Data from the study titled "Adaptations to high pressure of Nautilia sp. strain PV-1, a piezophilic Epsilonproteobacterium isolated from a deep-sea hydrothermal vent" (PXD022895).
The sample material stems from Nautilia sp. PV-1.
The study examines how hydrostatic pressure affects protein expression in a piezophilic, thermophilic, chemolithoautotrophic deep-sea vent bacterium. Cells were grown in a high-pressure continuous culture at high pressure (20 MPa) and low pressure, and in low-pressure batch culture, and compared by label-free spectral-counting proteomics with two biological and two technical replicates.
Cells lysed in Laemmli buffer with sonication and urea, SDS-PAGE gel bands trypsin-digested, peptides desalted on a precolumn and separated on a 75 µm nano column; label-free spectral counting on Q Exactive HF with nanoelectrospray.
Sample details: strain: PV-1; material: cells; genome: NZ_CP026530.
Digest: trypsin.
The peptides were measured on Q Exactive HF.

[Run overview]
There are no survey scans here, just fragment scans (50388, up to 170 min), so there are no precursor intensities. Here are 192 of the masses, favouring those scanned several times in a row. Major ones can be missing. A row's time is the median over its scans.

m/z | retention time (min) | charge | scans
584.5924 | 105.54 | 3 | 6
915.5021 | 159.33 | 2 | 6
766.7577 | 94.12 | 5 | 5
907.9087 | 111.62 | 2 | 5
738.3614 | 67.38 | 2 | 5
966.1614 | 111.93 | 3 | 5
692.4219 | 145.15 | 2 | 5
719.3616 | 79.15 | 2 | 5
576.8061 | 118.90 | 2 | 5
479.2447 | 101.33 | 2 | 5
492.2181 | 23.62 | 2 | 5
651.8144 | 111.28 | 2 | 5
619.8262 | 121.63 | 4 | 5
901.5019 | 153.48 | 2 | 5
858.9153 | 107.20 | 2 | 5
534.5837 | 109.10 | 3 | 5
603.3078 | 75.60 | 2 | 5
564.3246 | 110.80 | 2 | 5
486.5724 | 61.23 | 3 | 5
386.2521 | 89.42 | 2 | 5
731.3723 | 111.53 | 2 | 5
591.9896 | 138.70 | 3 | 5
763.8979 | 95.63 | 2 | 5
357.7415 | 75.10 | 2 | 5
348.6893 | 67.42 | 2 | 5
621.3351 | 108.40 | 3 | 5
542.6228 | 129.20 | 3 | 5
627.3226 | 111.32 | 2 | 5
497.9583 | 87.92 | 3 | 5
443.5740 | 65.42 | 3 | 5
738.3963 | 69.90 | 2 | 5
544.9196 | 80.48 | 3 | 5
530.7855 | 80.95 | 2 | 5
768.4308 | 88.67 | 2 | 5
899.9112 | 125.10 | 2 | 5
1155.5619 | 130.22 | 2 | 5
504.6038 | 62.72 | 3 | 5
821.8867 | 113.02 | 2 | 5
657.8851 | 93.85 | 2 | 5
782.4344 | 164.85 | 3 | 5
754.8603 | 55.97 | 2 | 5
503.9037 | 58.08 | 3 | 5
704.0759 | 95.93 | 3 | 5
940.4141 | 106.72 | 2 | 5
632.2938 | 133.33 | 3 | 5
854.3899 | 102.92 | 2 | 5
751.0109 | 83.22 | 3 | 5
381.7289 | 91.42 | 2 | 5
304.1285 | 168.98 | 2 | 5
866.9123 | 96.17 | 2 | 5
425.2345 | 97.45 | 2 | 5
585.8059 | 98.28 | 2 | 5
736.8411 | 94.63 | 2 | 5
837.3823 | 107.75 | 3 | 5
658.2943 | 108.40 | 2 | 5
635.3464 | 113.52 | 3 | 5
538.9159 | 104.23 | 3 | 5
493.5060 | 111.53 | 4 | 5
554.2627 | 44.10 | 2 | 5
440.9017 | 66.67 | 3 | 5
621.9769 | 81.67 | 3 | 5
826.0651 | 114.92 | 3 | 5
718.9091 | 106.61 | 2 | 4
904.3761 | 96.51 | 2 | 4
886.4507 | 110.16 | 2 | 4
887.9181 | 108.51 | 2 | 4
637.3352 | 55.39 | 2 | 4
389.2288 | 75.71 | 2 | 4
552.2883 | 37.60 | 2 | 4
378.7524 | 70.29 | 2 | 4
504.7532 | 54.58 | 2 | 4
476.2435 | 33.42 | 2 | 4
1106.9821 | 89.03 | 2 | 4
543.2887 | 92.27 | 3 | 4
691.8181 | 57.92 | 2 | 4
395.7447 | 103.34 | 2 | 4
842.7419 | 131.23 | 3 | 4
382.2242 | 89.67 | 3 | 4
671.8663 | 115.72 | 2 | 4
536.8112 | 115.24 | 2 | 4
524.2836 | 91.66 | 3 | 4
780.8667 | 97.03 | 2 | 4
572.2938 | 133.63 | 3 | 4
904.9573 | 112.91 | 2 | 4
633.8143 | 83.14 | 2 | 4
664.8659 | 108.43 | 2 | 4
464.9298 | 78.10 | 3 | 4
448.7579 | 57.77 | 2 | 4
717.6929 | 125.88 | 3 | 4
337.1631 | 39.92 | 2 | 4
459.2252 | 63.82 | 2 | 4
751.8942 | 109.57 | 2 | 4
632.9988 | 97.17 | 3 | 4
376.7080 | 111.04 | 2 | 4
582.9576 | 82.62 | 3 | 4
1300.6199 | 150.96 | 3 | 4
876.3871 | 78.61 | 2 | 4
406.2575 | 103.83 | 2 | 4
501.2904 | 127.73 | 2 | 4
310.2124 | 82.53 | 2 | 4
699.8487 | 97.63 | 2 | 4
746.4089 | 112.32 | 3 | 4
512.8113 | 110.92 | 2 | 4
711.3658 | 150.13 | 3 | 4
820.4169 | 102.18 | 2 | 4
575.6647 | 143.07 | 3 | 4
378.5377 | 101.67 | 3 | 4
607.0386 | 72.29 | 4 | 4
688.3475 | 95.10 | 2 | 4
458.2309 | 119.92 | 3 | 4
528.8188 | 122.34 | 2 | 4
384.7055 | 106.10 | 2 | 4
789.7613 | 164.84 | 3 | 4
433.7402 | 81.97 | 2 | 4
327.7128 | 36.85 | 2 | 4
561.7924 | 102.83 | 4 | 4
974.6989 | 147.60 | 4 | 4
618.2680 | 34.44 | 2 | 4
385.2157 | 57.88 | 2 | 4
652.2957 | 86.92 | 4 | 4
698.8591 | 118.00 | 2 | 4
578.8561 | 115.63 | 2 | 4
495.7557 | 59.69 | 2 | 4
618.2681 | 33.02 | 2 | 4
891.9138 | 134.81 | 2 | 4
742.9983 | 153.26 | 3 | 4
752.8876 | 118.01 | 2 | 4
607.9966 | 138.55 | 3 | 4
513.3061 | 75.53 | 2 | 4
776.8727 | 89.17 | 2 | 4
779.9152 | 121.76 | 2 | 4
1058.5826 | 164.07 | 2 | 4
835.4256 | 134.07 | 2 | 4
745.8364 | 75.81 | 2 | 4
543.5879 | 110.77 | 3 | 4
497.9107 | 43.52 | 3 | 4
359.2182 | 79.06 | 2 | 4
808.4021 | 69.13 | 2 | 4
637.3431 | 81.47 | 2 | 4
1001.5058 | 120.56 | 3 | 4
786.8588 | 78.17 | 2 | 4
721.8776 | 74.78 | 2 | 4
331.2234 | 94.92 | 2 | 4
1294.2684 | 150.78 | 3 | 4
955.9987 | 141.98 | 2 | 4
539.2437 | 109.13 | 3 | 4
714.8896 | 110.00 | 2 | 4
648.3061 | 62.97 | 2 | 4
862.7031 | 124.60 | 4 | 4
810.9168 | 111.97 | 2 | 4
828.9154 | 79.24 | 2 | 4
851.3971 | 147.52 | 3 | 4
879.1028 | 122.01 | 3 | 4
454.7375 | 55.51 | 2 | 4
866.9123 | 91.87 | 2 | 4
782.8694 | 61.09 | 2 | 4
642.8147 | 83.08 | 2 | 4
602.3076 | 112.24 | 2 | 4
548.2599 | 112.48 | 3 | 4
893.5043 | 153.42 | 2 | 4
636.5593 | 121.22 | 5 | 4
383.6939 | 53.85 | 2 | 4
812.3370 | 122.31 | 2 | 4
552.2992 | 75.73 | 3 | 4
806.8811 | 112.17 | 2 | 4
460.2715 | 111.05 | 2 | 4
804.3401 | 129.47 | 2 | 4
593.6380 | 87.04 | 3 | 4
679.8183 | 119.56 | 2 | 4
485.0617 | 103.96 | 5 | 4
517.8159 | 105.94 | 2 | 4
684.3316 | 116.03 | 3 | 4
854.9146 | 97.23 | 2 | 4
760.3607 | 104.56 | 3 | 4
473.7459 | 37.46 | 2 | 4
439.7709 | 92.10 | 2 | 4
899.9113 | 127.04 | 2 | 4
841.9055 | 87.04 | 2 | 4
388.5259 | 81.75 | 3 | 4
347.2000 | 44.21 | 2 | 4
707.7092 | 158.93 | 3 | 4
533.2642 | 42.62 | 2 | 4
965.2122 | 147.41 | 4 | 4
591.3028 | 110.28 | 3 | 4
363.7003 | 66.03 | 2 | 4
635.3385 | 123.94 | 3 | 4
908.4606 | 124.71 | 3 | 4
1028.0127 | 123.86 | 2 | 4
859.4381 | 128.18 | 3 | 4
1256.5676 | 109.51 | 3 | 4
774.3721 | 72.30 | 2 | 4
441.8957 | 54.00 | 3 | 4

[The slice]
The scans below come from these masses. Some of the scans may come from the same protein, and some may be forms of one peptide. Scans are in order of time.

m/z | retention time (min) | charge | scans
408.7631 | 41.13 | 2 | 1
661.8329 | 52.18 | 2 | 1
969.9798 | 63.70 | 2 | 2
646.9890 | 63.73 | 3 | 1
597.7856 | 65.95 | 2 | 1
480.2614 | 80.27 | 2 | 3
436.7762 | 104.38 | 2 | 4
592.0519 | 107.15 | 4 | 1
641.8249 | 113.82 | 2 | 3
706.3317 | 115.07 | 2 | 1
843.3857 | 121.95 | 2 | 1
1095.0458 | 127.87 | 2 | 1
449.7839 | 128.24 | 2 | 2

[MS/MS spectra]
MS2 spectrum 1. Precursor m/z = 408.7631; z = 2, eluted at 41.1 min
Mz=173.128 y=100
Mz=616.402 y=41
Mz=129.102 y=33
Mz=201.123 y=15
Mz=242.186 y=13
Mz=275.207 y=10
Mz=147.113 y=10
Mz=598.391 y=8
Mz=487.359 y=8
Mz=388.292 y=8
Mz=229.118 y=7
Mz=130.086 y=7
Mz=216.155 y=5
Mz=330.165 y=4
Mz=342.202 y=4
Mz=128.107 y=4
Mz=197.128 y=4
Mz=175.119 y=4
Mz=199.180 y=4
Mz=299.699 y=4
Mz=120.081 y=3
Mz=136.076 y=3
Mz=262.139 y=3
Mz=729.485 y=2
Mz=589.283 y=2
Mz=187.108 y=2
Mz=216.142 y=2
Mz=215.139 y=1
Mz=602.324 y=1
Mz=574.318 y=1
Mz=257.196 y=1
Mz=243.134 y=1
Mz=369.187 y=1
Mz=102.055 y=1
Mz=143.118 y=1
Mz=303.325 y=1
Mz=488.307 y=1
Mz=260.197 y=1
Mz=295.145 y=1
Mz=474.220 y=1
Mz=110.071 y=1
Potential peptides:
* SIEVLKK (prob. 99%)
Source protein: Ribosome-recycling factor (frr, B9L7A2, Nautilia profundicola)
Labelled peaks: E immonium 102.055, y1-H2O+ 129.102, y1-NH3+ 130.086, y1+ 147.113, a2+ 173.128, b2+ 201.123, internal IE-CO 215.139, internal EV 229.118, internal LK 242.186, internal IE 243.134, y2-H2O+ 257.196, y2+ 275.207, y5-H2O++ 299.699, b3+ 330.165, internal IEV 342.202, y3+ 388.292, y4+ 487.359, y5-H2O+ 598.391, y5+ 616.402, y6+ 729.485

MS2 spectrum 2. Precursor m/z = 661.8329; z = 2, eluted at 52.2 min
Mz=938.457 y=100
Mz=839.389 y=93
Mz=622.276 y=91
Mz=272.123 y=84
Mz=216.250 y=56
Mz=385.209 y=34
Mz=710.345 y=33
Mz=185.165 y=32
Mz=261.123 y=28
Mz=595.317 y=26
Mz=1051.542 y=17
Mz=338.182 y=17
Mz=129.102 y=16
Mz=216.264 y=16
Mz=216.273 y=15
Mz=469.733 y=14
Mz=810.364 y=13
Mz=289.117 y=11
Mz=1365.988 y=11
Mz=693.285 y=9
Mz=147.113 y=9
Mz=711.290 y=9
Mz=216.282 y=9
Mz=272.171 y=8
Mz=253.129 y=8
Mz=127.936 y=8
Potential peptides:
* GDVLVEDEYRK (prob. 99%)
Source protein: DNA-directed RNA polymerase subunit beta' (rpoC, B9L7J7, Nautilia profundicola)
Labelled peaks: y1-H2O+ 129.102, y1+ 147.113, b3+ 272.123, b4+ 385.209, y7++ 469.733, y4+ 595.317, y5+ 710.345, y6+ 839.389, y7+ 938.457, y8+ 1051.542

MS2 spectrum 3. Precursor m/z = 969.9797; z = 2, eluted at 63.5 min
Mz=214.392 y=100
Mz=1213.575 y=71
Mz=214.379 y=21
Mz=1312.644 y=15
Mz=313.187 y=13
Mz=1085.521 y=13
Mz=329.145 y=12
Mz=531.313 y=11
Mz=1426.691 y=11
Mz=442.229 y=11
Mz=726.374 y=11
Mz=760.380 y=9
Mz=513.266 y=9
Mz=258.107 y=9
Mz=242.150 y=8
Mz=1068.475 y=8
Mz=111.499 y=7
Potential peptides:
* AIQEANVGANPNNDGDVIK (prob. 90%)
Source protein: Ribosome-recycling factor (frr, B9L7A2, Nautilia profundicola)
Labelled peaks: internal IQ 242.150, internal QE 258.107, b3+ 313.187, internal QEA 329.145, b4+ 442.229, b5+ 513.266, y5+ 531.313, b7+ 726.374, y7+ 760.380, y10+ 1085.521, y12+ 1213.575, y13+ 1312.644, y14+ 1426.691

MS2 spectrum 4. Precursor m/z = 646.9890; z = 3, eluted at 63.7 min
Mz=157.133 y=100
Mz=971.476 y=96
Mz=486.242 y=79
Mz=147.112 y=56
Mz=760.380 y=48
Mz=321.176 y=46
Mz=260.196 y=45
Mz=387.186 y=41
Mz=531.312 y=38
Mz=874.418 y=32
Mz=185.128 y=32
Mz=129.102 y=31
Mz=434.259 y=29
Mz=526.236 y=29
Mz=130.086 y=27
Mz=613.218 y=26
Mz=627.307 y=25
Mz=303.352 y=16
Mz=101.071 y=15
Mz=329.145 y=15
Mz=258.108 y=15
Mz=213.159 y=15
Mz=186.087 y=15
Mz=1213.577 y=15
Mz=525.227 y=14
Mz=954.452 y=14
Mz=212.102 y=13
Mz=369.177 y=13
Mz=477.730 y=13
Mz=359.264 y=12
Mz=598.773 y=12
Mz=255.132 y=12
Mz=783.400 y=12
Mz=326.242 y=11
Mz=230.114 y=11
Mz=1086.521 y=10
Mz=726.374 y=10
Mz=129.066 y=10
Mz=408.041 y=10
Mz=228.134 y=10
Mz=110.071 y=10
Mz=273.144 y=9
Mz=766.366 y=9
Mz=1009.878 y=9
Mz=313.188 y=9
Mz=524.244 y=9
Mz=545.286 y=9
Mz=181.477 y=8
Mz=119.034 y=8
Same neutral mass as scan 3, at another charge and at about the same time. The peaks in common include scan 3's b3+, b7+, y5+, y7+ and y12+.
Potential peptides:
* AIQEANVGANPNNDGDVIK (prob. 99%)
Source protein: Ribosome-recycling factor (frr, B9L7A2, Nautilia profundicola)
Labelled peaks: Q immonium 101.071, internal GA 129.066, y1-H2O+ 129.102, y1-NH3+ 130.086, y1+ 147.112, a2+ 157.133, b2+ 185.128, internal AN 186.087, internal NP 212.102, internal VI 213.159, internal VGA 228.134, internal QE-CO 230.114, internal QE 258.108, y2+ 260.196, b3+ 313.188, internal QEA 329.145, y3+ 359.264, y9-NH3++ 477.730, y9++ 486.242, y5+ 531.312, y12-NH3++ 598.773, internal PNNDGD 613.218, b6+ 627.307, b7+ 726.374, y7+ 760.380, b8-NH3+ 766.366, b8+ 783.400, y8+ 874.418, y9-NH3+ 954.452, y9+ 971.476, y12+ 1213.577

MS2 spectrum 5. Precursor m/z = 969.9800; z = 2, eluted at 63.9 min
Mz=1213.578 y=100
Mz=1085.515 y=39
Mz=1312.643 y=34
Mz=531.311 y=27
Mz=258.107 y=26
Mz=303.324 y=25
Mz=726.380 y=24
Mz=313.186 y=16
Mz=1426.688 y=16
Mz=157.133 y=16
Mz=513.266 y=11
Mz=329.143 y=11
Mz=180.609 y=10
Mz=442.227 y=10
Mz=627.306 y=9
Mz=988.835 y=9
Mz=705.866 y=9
The same neutral mass as scan 4, at another charge and at about the same time. Recurring here: that scan's b3+, b6+, b7+, y5+ and y12+.
Potential peptides:
* AIQEANVGANPNNDGDVIK (prob. 90%)
Source protein: Ribosome-recycling factor (frr, B9L7A2, Nautilia profundicola)
Labelled peaks: a2+ 157.133, internal QE 258.107, b3+ 313.186, internal QEA 329.143, b4+ 442.227, b5+ 513.266, y5+ 531.311, b6+ 627.306, b7+ 726.380, y10+ 1085.515, y12+ 1213.578, y13+ 1312.643, y14+ 1426.688

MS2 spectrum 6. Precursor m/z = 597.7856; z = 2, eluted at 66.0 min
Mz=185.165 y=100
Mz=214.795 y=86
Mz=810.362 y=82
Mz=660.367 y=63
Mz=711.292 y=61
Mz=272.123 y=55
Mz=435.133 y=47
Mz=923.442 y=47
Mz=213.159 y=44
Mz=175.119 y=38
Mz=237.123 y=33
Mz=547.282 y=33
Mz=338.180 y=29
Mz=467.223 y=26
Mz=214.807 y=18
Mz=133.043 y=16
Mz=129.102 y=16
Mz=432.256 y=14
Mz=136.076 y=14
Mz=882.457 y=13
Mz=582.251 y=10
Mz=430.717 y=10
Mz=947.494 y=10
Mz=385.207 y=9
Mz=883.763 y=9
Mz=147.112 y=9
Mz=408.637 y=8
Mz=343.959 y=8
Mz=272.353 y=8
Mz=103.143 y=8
Compared with scan 2, this peptide measures about 128.09 Da lighter. The peaks in common include that scan's b3+ and b4+. Shifted by that mass: that scan's y4+ to 467.223 (y3+ here), y5+ to 582.251 (y4+ here), y6+ to 711.292 (y5+ here), y7+ to 810.362 (y6+ here), y8+ to 923.442 (y7+ here).
Potential peptides:
* GDVLVEDEYR (prob. 99%)
Source protein: DNA-directed RNA polymerase subunit beta' (rpoC, B9L7J7, Nautilia profundicola)
Labelled peaks: Y immonium 136.076, y1+ 175.119, internal VL-CO 185.165, internal VL 213.159, b3+ 272.123, y2+ 338.180, b4+ 385.207, y3+ 467.223, y4+ 582.251, y5+ 711.292, y6+ 810.362, y7+ 923.442

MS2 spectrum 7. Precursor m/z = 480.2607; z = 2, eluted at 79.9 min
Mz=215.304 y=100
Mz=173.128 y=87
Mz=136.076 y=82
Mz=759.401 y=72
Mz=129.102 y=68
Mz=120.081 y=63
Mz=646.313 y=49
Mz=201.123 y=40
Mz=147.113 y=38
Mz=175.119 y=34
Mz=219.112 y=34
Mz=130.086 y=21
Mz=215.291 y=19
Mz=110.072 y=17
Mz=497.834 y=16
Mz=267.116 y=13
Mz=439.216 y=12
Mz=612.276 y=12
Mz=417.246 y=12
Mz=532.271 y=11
Potential peptides:
* SIINDIER (prob. 99%)
Source protein: Ribosome-recycling factor (frr, B9L7A2, Nautilia profundicola)
Labelled peaks: a2+ 173.128, y1+ 175.119, b2+ 201.123, y3+ 417.246, y4+ 532.271, y5+ 646.313, y6+ 759.401

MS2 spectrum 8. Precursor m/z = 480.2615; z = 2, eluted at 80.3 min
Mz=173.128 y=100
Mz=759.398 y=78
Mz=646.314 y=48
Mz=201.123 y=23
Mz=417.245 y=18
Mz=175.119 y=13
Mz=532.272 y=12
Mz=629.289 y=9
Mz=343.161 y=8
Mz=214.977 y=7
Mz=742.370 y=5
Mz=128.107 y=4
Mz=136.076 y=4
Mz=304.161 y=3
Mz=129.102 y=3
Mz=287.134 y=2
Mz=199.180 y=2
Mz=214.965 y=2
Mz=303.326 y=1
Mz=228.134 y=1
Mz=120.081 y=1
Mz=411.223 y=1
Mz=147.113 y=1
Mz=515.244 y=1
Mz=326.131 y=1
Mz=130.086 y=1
The same precursor as scan 7 and at about the same time. Shared peaks include that scan's b2+, y1+, y3+, y4+, y5+ and y6+.
Potential peptides:
* SIINDIER (prob. 99%)
Source protein: Ribosome-recycling factor (frr, B9L7A2, Nautilia profundicola)
Labelled peaks: a2+ 173.128, y1+ 175.119, b2+ 201.123, internal IN 228.134, y2-NH3+ 287.134, y2+ 304.161, internal IND 343.161, b4-NH3+ 411.223, y3+ 417.245, y4-NH3+ 515.244, y4+ 532.272, y5-NH3+ 629.289, y5+ 646.314, y6-NH3+ 742.370, y6+ 759.398

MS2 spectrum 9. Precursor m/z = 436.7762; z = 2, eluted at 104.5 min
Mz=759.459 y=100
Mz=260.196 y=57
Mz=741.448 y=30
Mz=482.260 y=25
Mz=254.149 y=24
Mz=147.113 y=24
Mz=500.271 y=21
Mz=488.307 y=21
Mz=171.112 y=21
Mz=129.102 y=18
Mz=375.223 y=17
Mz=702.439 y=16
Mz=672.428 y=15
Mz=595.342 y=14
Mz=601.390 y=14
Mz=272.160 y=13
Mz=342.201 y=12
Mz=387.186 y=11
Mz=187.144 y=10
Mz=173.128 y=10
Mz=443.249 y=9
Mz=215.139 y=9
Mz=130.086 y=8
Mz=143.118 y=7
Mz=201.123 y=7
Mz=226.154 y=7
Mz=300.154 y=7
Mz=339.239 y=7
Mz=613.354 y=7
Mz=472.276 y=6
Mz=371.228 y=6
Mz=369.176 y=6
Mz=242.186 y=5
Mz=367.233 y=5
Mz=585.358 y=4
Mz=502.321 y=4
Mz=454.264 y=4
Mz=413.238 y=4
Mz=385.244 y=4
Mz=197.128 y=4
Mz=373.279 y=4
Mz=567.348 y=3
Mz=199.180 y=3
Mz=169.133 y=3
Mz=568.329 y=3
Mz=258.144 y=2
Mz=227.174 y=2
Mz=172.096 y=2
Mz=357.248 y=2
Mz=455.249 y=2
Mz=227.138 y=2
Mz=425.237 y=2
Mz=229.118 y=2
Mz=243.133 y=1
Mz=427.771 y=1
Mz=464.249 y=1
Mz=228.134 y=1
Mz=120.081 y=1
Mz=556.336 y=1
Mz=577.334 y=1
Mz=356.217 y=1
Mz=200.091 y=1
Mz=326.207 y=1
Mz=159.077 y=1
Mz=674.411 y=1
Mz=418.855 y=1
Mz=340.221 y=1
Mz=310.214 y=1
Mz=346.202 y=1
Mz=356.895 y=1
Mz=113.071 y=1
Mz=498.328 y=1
Potential peptides:
* IGTLLDIK (prob. 99%)
Source protein: DNA-directed RNA polymerase subunit beta' (rpoC, B9L7J7, Nautilia profundicola)
Labelled peaks: y1-H2O+ 129.102, y1-NH3+ 130.086, a2+ 143.118, y1+ 147.113, internal GT 159.077, b2+ 171.112, internal TL-CO 187.144, internal TL-H2O 197.128, internal LL-CO 199.180, internal LD-CO 201.123, internal TL 215.139, internal LL 227.174, internal LD 229.118, y2-H2O+ 242.186, b3-H2O+ 254.149, y2+ 260.196, b3+ 272.160, internal LLD 342.201, a4+ 357.248, b4-H2O+ 367.233, y7-H2O++ 371.228, y3+ 375.223, b4+ 385.244, prec-H2O++ 427.771, internal TLLD 443.249, y4+ 488.307, b5+ 498.328, a6+ 585.358, b6-H2O+ 595.342, y5+ 601.390, b6+ 613.354, y6+ 702.439, y7-H2O+ 741.448, y7+ 759.459

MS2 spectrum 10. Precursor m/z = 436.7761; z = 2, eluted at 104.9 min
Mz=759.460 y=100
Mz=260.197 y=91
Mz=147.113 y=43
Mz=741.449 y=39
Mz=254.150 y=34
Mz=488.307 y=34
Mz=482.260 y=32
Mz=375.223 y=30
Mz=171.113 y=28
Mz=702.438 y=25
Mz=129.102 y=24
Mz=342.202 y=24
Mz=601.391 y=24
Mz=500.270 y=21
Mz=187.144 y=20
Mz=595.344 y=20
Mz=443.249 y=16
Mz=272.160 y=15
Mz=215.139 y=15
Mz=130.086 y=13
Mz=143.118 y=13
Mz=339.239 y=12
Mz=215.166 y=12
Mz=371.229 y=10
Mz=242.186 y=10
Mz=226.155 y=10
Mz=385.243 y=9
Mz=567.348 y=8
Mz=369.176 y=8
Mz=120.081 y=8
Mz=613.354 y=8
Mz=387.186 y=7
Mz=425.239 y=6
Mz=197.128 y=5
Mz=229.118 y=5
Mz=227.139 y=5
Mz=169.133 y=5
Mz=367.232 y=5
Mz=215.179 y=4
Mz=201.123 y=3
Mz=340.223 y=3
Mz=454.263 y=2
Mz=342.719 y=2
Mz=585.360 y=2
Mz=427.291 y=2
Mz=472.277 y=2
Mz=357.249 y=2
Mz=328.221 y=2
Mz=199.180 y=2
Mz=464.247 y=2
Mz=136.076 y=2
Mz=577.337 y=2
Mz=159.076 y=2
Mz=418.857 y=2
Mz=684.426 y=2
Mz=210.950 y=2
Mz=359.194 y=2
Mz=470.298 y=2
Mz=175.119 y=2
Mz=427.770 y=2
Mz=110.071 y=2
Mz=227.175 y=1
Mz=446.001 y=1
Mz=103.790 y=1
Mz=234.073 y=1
Same precursor as scan 9 and at about the same time. The peaks in common include that scan's b6+, y1+, y2+, y3+, y4+, y5+, y6+ and y7+.
Potential peptides:
* IGTLLDIK (prob. 99%)
Source protein: DNA-directed RNA polymerase subunit beta' (rpoC, B9L7J7, Nautilia profundicola)
Labelled peaks: y1-H2O+ 129.102, y1-NH3+ 130.086, a2+ 143.118, y1+ 147.113, internal GT 159.076, b2+ 171.113, internal TL-CO 187.144, internal TL-H2O 197.128, internal LL-CO 199.180, internal LD-CO 201.123, internal TL 215.139, internal LL 227.175, internal LD 229.118, y2-H2O+ 242.186, b3-H2O+ 254.150, y2+ 260.197, b3+ 272.160, internal TLL 328.221, internal LLD 342.202, y6-H2O++ 342.719, a4+ 357.249, b4-H2O+ 367.232, y7-H2O++ 371.229, y3+ 375.223, b4+ 385.243, prec-H2O++ 427.770, internal TLLD 443.249, y4-H2O+ 470.298, y4+ 488.307, a6+ 585.360, b6-H2O+ 595.344, y5+ 601.391, b6+ 613.354, y6-H2O+ 684.426, y6+ 702.438, y7-H2O+ 741.449, y7+ 759.460

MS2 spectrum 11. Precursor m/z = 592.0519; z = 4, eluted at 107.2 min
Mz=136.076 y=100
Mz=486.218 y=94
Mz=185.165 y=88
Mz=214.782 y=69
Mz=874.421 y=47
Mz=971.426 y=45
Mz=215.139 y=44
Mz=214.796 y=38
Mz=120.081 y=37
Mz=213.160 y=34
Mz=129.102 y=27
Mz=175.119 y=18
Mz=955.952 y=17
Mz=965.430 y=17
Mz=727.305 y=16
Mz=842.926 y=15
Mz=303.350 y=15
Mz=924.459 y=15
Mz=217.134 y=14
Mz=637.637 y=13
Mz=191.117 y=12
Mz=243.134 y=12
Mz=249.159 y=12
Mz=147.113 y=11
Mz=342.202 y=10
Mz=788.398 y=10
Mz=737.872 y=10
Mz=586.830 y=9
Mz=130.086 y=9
Potential peptides:
* LVELYGDTGFHAEM(+15.99)GAEIIKR (prob. 90%)
Source protein: DNA-directed RNA polymerase subunit beta' (rpoC, B9L7J7, Nautilia profundicola)
Labelled peaks: F immonium 120.081, Y immonium 136.076, y1+ 175.119, a2+ 185.165, b2+ 213.160, internal EL-CO 215.139, internal EL 243.134, b3+ 342.202, y17+++ 637.637, y13++ 737.872, y14++ 788.398, y16++ 874.421, y17++ 955.952

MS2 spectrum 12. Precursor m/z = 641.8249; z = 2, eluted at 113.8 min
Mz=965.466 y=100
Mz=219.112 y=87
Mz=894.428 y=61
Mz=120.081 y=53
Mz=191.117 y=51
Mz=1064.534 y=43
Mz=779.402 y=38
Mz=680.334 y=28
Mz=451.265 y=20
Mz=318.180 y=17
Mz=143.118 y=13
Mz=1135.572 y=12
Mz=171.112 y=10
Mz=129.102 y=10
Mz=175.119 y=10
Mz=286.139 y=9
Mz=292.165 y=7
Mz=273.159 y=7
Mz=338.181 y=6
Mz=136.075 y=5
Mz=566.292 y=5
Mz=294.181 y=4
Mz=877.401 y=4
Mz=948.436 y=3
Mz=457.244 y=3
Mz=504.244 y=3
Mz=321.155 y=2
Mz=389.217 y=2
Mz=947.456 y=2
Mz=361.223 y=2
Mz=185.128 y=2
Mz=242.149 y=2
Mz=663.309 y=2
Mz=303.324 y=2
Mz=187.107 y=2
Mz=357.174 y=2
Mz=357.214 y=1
Potential peptides:
* FAVADVNDLYR (prob. 99%)
Source protein: DNA-directed RNA polymerase subunit beta' (rpoC, B9L7J7, Nautilia profundicola)
Labelled peaks: F immonium 120.081, Y immonium 136.075, internal AV-CO 143.118, internal AV 171.112, y1+ 175.119, a2+ 191.117, b2+ 219.112, internal AVA 242.149, internal VAD 286.139, b3+ 318.180, y2-NH3+ 321.155, y2+ 338.181, internal AVAD 357.174, a4+ 361.223, b4+ 389.217, y3+ 451.265, b5+ 504.244, y4+ 566.292, y5-NH3+ 663.309, y5+ 680.334, y6+ 779.402, y7-NH3+ 877.401, y7+ 894.428, y8-H2O+ 947.456, y8-NH3+ 948.436, y8+ 965.466, y9+ 1064.534, y10+ 1135.572

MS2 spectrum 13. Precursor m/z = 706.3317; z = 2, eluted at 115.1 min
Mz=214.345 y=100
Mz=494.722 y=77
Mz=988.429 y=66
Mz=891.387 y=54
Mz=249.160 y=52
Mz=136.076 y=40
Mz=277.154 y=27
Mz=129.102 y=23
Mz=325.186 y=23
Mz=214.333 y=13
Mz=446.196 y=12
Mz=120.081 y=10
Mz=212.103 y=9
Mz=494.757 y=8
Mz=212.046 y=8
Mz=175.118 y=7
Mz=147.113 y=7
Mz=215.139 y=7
Potential peptides:
* LYFPPMTEEER (prob. 85%)
Source protein: Ribosome-recycling factor (frr, B9L7A2, Nautilia profundicola)
Labelled peaks: F immonium 120.081, Y immonium 136.076, y1+ 175.118, a2+ 249.160, b2+ 277.154, y7++ 446.196, y8++ 494.722, y7+ 891.387, y8+ 988.429

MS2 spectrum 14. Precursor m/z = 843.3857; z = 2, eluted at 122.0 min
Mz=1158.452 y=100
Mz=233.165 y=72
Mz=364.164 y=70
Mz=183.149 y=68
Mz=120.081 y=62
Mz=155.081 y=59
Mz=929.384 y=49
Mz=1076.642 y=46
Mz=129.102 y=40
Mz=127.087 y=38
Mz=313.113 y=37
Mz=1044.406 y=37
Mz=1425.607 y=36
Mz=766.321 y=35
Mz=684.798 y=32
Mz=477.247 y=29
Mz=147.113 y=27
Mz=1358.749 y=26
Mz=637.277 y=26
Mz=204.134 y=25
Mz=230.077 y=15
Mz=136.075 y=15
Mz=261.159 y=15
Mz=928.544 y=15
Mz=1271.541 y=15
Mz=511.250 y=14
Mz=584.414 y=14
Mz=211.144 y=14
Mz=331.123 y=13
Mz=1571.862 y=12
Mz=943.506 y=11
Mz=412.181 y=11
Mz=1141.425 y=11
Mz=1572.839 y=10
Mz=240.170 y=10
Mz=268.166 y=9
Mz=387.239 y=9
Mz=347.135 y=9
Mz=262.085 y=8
Potential peptides:
* IFGPINDYEC(+57.02)LC(+57.02)GK (prob. 99%)
Source protein: DNA-directed RNA polymerase subunit beta' (rpoC, B9L7J7, Nautilia profundicola)
Labelled peaks: F immonium 120.081, internal GP-CO 127.087, y1-H2O+ 129.102, Y immonium 136.075, y1+ 147.113, internal GP 155.081, internal PI-CO 183.149, y2+ 204.134, internal PI 211.144, internal ND 230.077, a2+ 233.165, b2+ 261.159, internal GPI 268.166, y3-NH3+ 347.135, y3+ 364.164, y4+ 477.247, y5+ 637.277, y11++ 684.798, y6+ 766.321, y7+ 929.384, y8+ 1044.406, y9-NH3+ 1141.425, y9+ 1158.452, y10+ 1271.541, y12+ 1425.607

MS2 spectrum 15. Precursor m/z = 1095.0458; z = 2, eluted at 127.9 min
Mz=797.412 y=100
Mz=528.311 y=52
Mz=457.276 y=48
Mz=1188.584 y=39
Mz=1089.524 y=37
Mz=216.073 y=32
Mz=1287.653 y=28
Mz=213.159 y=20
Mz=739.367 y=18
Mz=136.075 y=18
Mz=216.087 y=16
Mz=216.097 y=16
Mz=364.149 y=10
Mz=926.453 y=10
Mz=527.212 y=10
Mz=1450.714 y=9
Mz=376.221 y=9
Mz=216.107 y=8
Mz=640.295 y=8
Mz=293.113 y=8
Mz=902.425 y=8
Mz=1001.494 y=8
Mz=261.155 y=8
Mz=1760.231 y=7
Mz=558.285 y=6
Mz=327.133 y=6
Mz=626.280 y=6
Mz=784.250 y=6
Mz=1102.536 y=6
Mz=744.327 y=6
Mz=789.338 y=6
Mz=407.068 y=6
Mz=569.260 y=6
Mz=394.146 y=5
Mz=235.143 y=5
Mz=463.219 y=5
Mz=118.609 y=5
Potential peptides:
* VLYYEAYVVYEPGDAPVNK (prob. 99%)
Source protein: DNA-directed RNA polymerase subunit beta' (rpoC, B9L7J7, Nautilia profundicola)
Labelled peaks: Y immonium 136.075, b2+ 213.159, y2+ 261.155, internal YE 293.113, internal YY 327.133, internal YEA 364.149, b3+ 376.221, y4+ 457.276, internal EAYV 463.219, internal YYEA 527.212, y5+ 528.311, internal LYYE 569.260, b6+ 739.367, y8+ 797.412, b7+ 902.425, y9+ 926.453, b8+ 1001.494, y10+ 1089.524, y11+ 1188.584, y12+ 1287.653, y13+ 1450.714

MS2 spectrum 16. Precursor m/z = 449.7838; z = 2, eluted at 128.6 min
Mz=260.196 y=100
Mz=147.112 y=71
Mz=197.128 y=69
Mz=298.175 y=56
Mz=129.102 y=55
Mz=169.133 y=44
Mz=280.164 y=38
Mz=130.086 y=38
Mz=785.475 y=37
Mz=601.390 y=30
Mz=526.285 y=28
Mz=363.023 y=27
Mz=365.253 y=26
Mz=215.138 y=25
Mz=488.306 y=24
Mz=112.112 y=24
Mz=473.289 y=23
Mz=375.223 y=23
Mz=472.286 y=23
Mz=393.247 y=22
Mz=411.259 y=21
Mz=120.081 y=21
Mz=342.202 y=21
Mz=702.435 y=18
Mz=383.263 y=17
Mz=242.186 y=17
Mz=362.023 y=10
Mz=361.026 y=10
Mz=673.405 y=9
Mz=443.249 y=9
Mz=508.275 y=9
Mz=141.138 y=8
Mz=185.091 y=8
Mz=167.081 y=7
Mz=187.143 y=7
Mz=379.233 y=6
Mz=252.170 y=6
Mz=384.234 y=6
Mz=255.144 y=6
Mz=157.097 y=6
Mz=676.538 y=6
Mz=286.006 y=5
Compared with scan 9, the neutral mass is about 26.02 Da heavier. The peaks in common include scan 9's y1+, y2+, y3+, y4+, y5+ and y6+. Moved by the same mass: that scan's b2+ to 197.128, b3+ to 298.175, b4+ to 411.259.
Potential peptides:
* (+26.02)-IGTLLDIK (prob. 80%)
Source protein: DNA-directed RNA polymerase subunit beta' (rpoC, B9L7J7, Nautilia profundicola), if the peptide is right
Labelled peaks: a1+ 112.112, y1-H2O+ 129.102, y1-NH3+ 130.086, y1+ 147.112, a2+ 169.133, internal TL-CO 187.143, b2+ 197.128, internal TL 215.138, y2-H2O+ 242.186, y2+ 260.196, b3-H2O+ 280.164, b3+ 298.175, internal LLD 342.202, y3+ 375.223, a4+ 383.263, b4-H2O+ 393.247, b4+ 411.259, internal TLLD 443.249, y4+ 488.306, y5+ 601.390, y6+ 702.435

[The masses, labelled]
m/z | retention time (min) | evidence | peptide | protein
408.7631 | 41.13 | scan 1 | SIEVLKK | frr
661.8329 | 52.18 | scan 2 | GDVLVEDEYRK | rpoC
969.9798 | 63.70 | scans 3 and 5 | AIQEANVGANPNNDGDVIK | frr
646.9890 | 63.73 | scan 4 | AIQEANVGANPNNDGDVIK | frr
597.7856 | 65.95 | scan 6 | GDVLVEDEYR | rpoC
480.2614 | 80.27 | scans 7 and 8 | SIINDIER | frr
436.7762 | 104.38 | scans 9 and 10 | IGTLLDIK | rpoC
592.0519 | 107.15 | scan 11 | LVELYGDTGFHAEM(+15.99)GAEIIKR | rpoC
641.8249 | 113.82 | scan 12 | FAVADVNDLYR | rpoC
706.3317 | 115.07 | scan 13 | LYFPPMTEEER | frr
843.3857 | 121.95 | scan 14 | IFGPINDYEC(+57.02)LC(+57.02)GK | rpoC
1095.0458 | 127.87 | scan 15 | VLYYEAYVVYEPGDAPVNK | rpoC
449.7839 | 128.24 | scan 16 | (+26.02)-IGTLLDIK (uncertain) | rpoC, if the peptide is right

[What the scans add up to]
- Scans 1, 3, 4, 5, 7, 8 and 13: 4 peptides of Ribosome-recycling factor (frr, B9L7A2, Nautilia profundicola). These scans cover residues 15-21 and 72-109 of its 184 residues.
- Scans 2, 6, 9, 10, 11, 12, 14 and 15: 7 peptides of DNA-directed RNA polymerase subunit beta' (rpoC, B9L7J7, Nautilia profundicola). These scans cover residues 64-77, 127-134, 141-191 and 264-274 of its 1500 residues. Scan 16 may belong here too.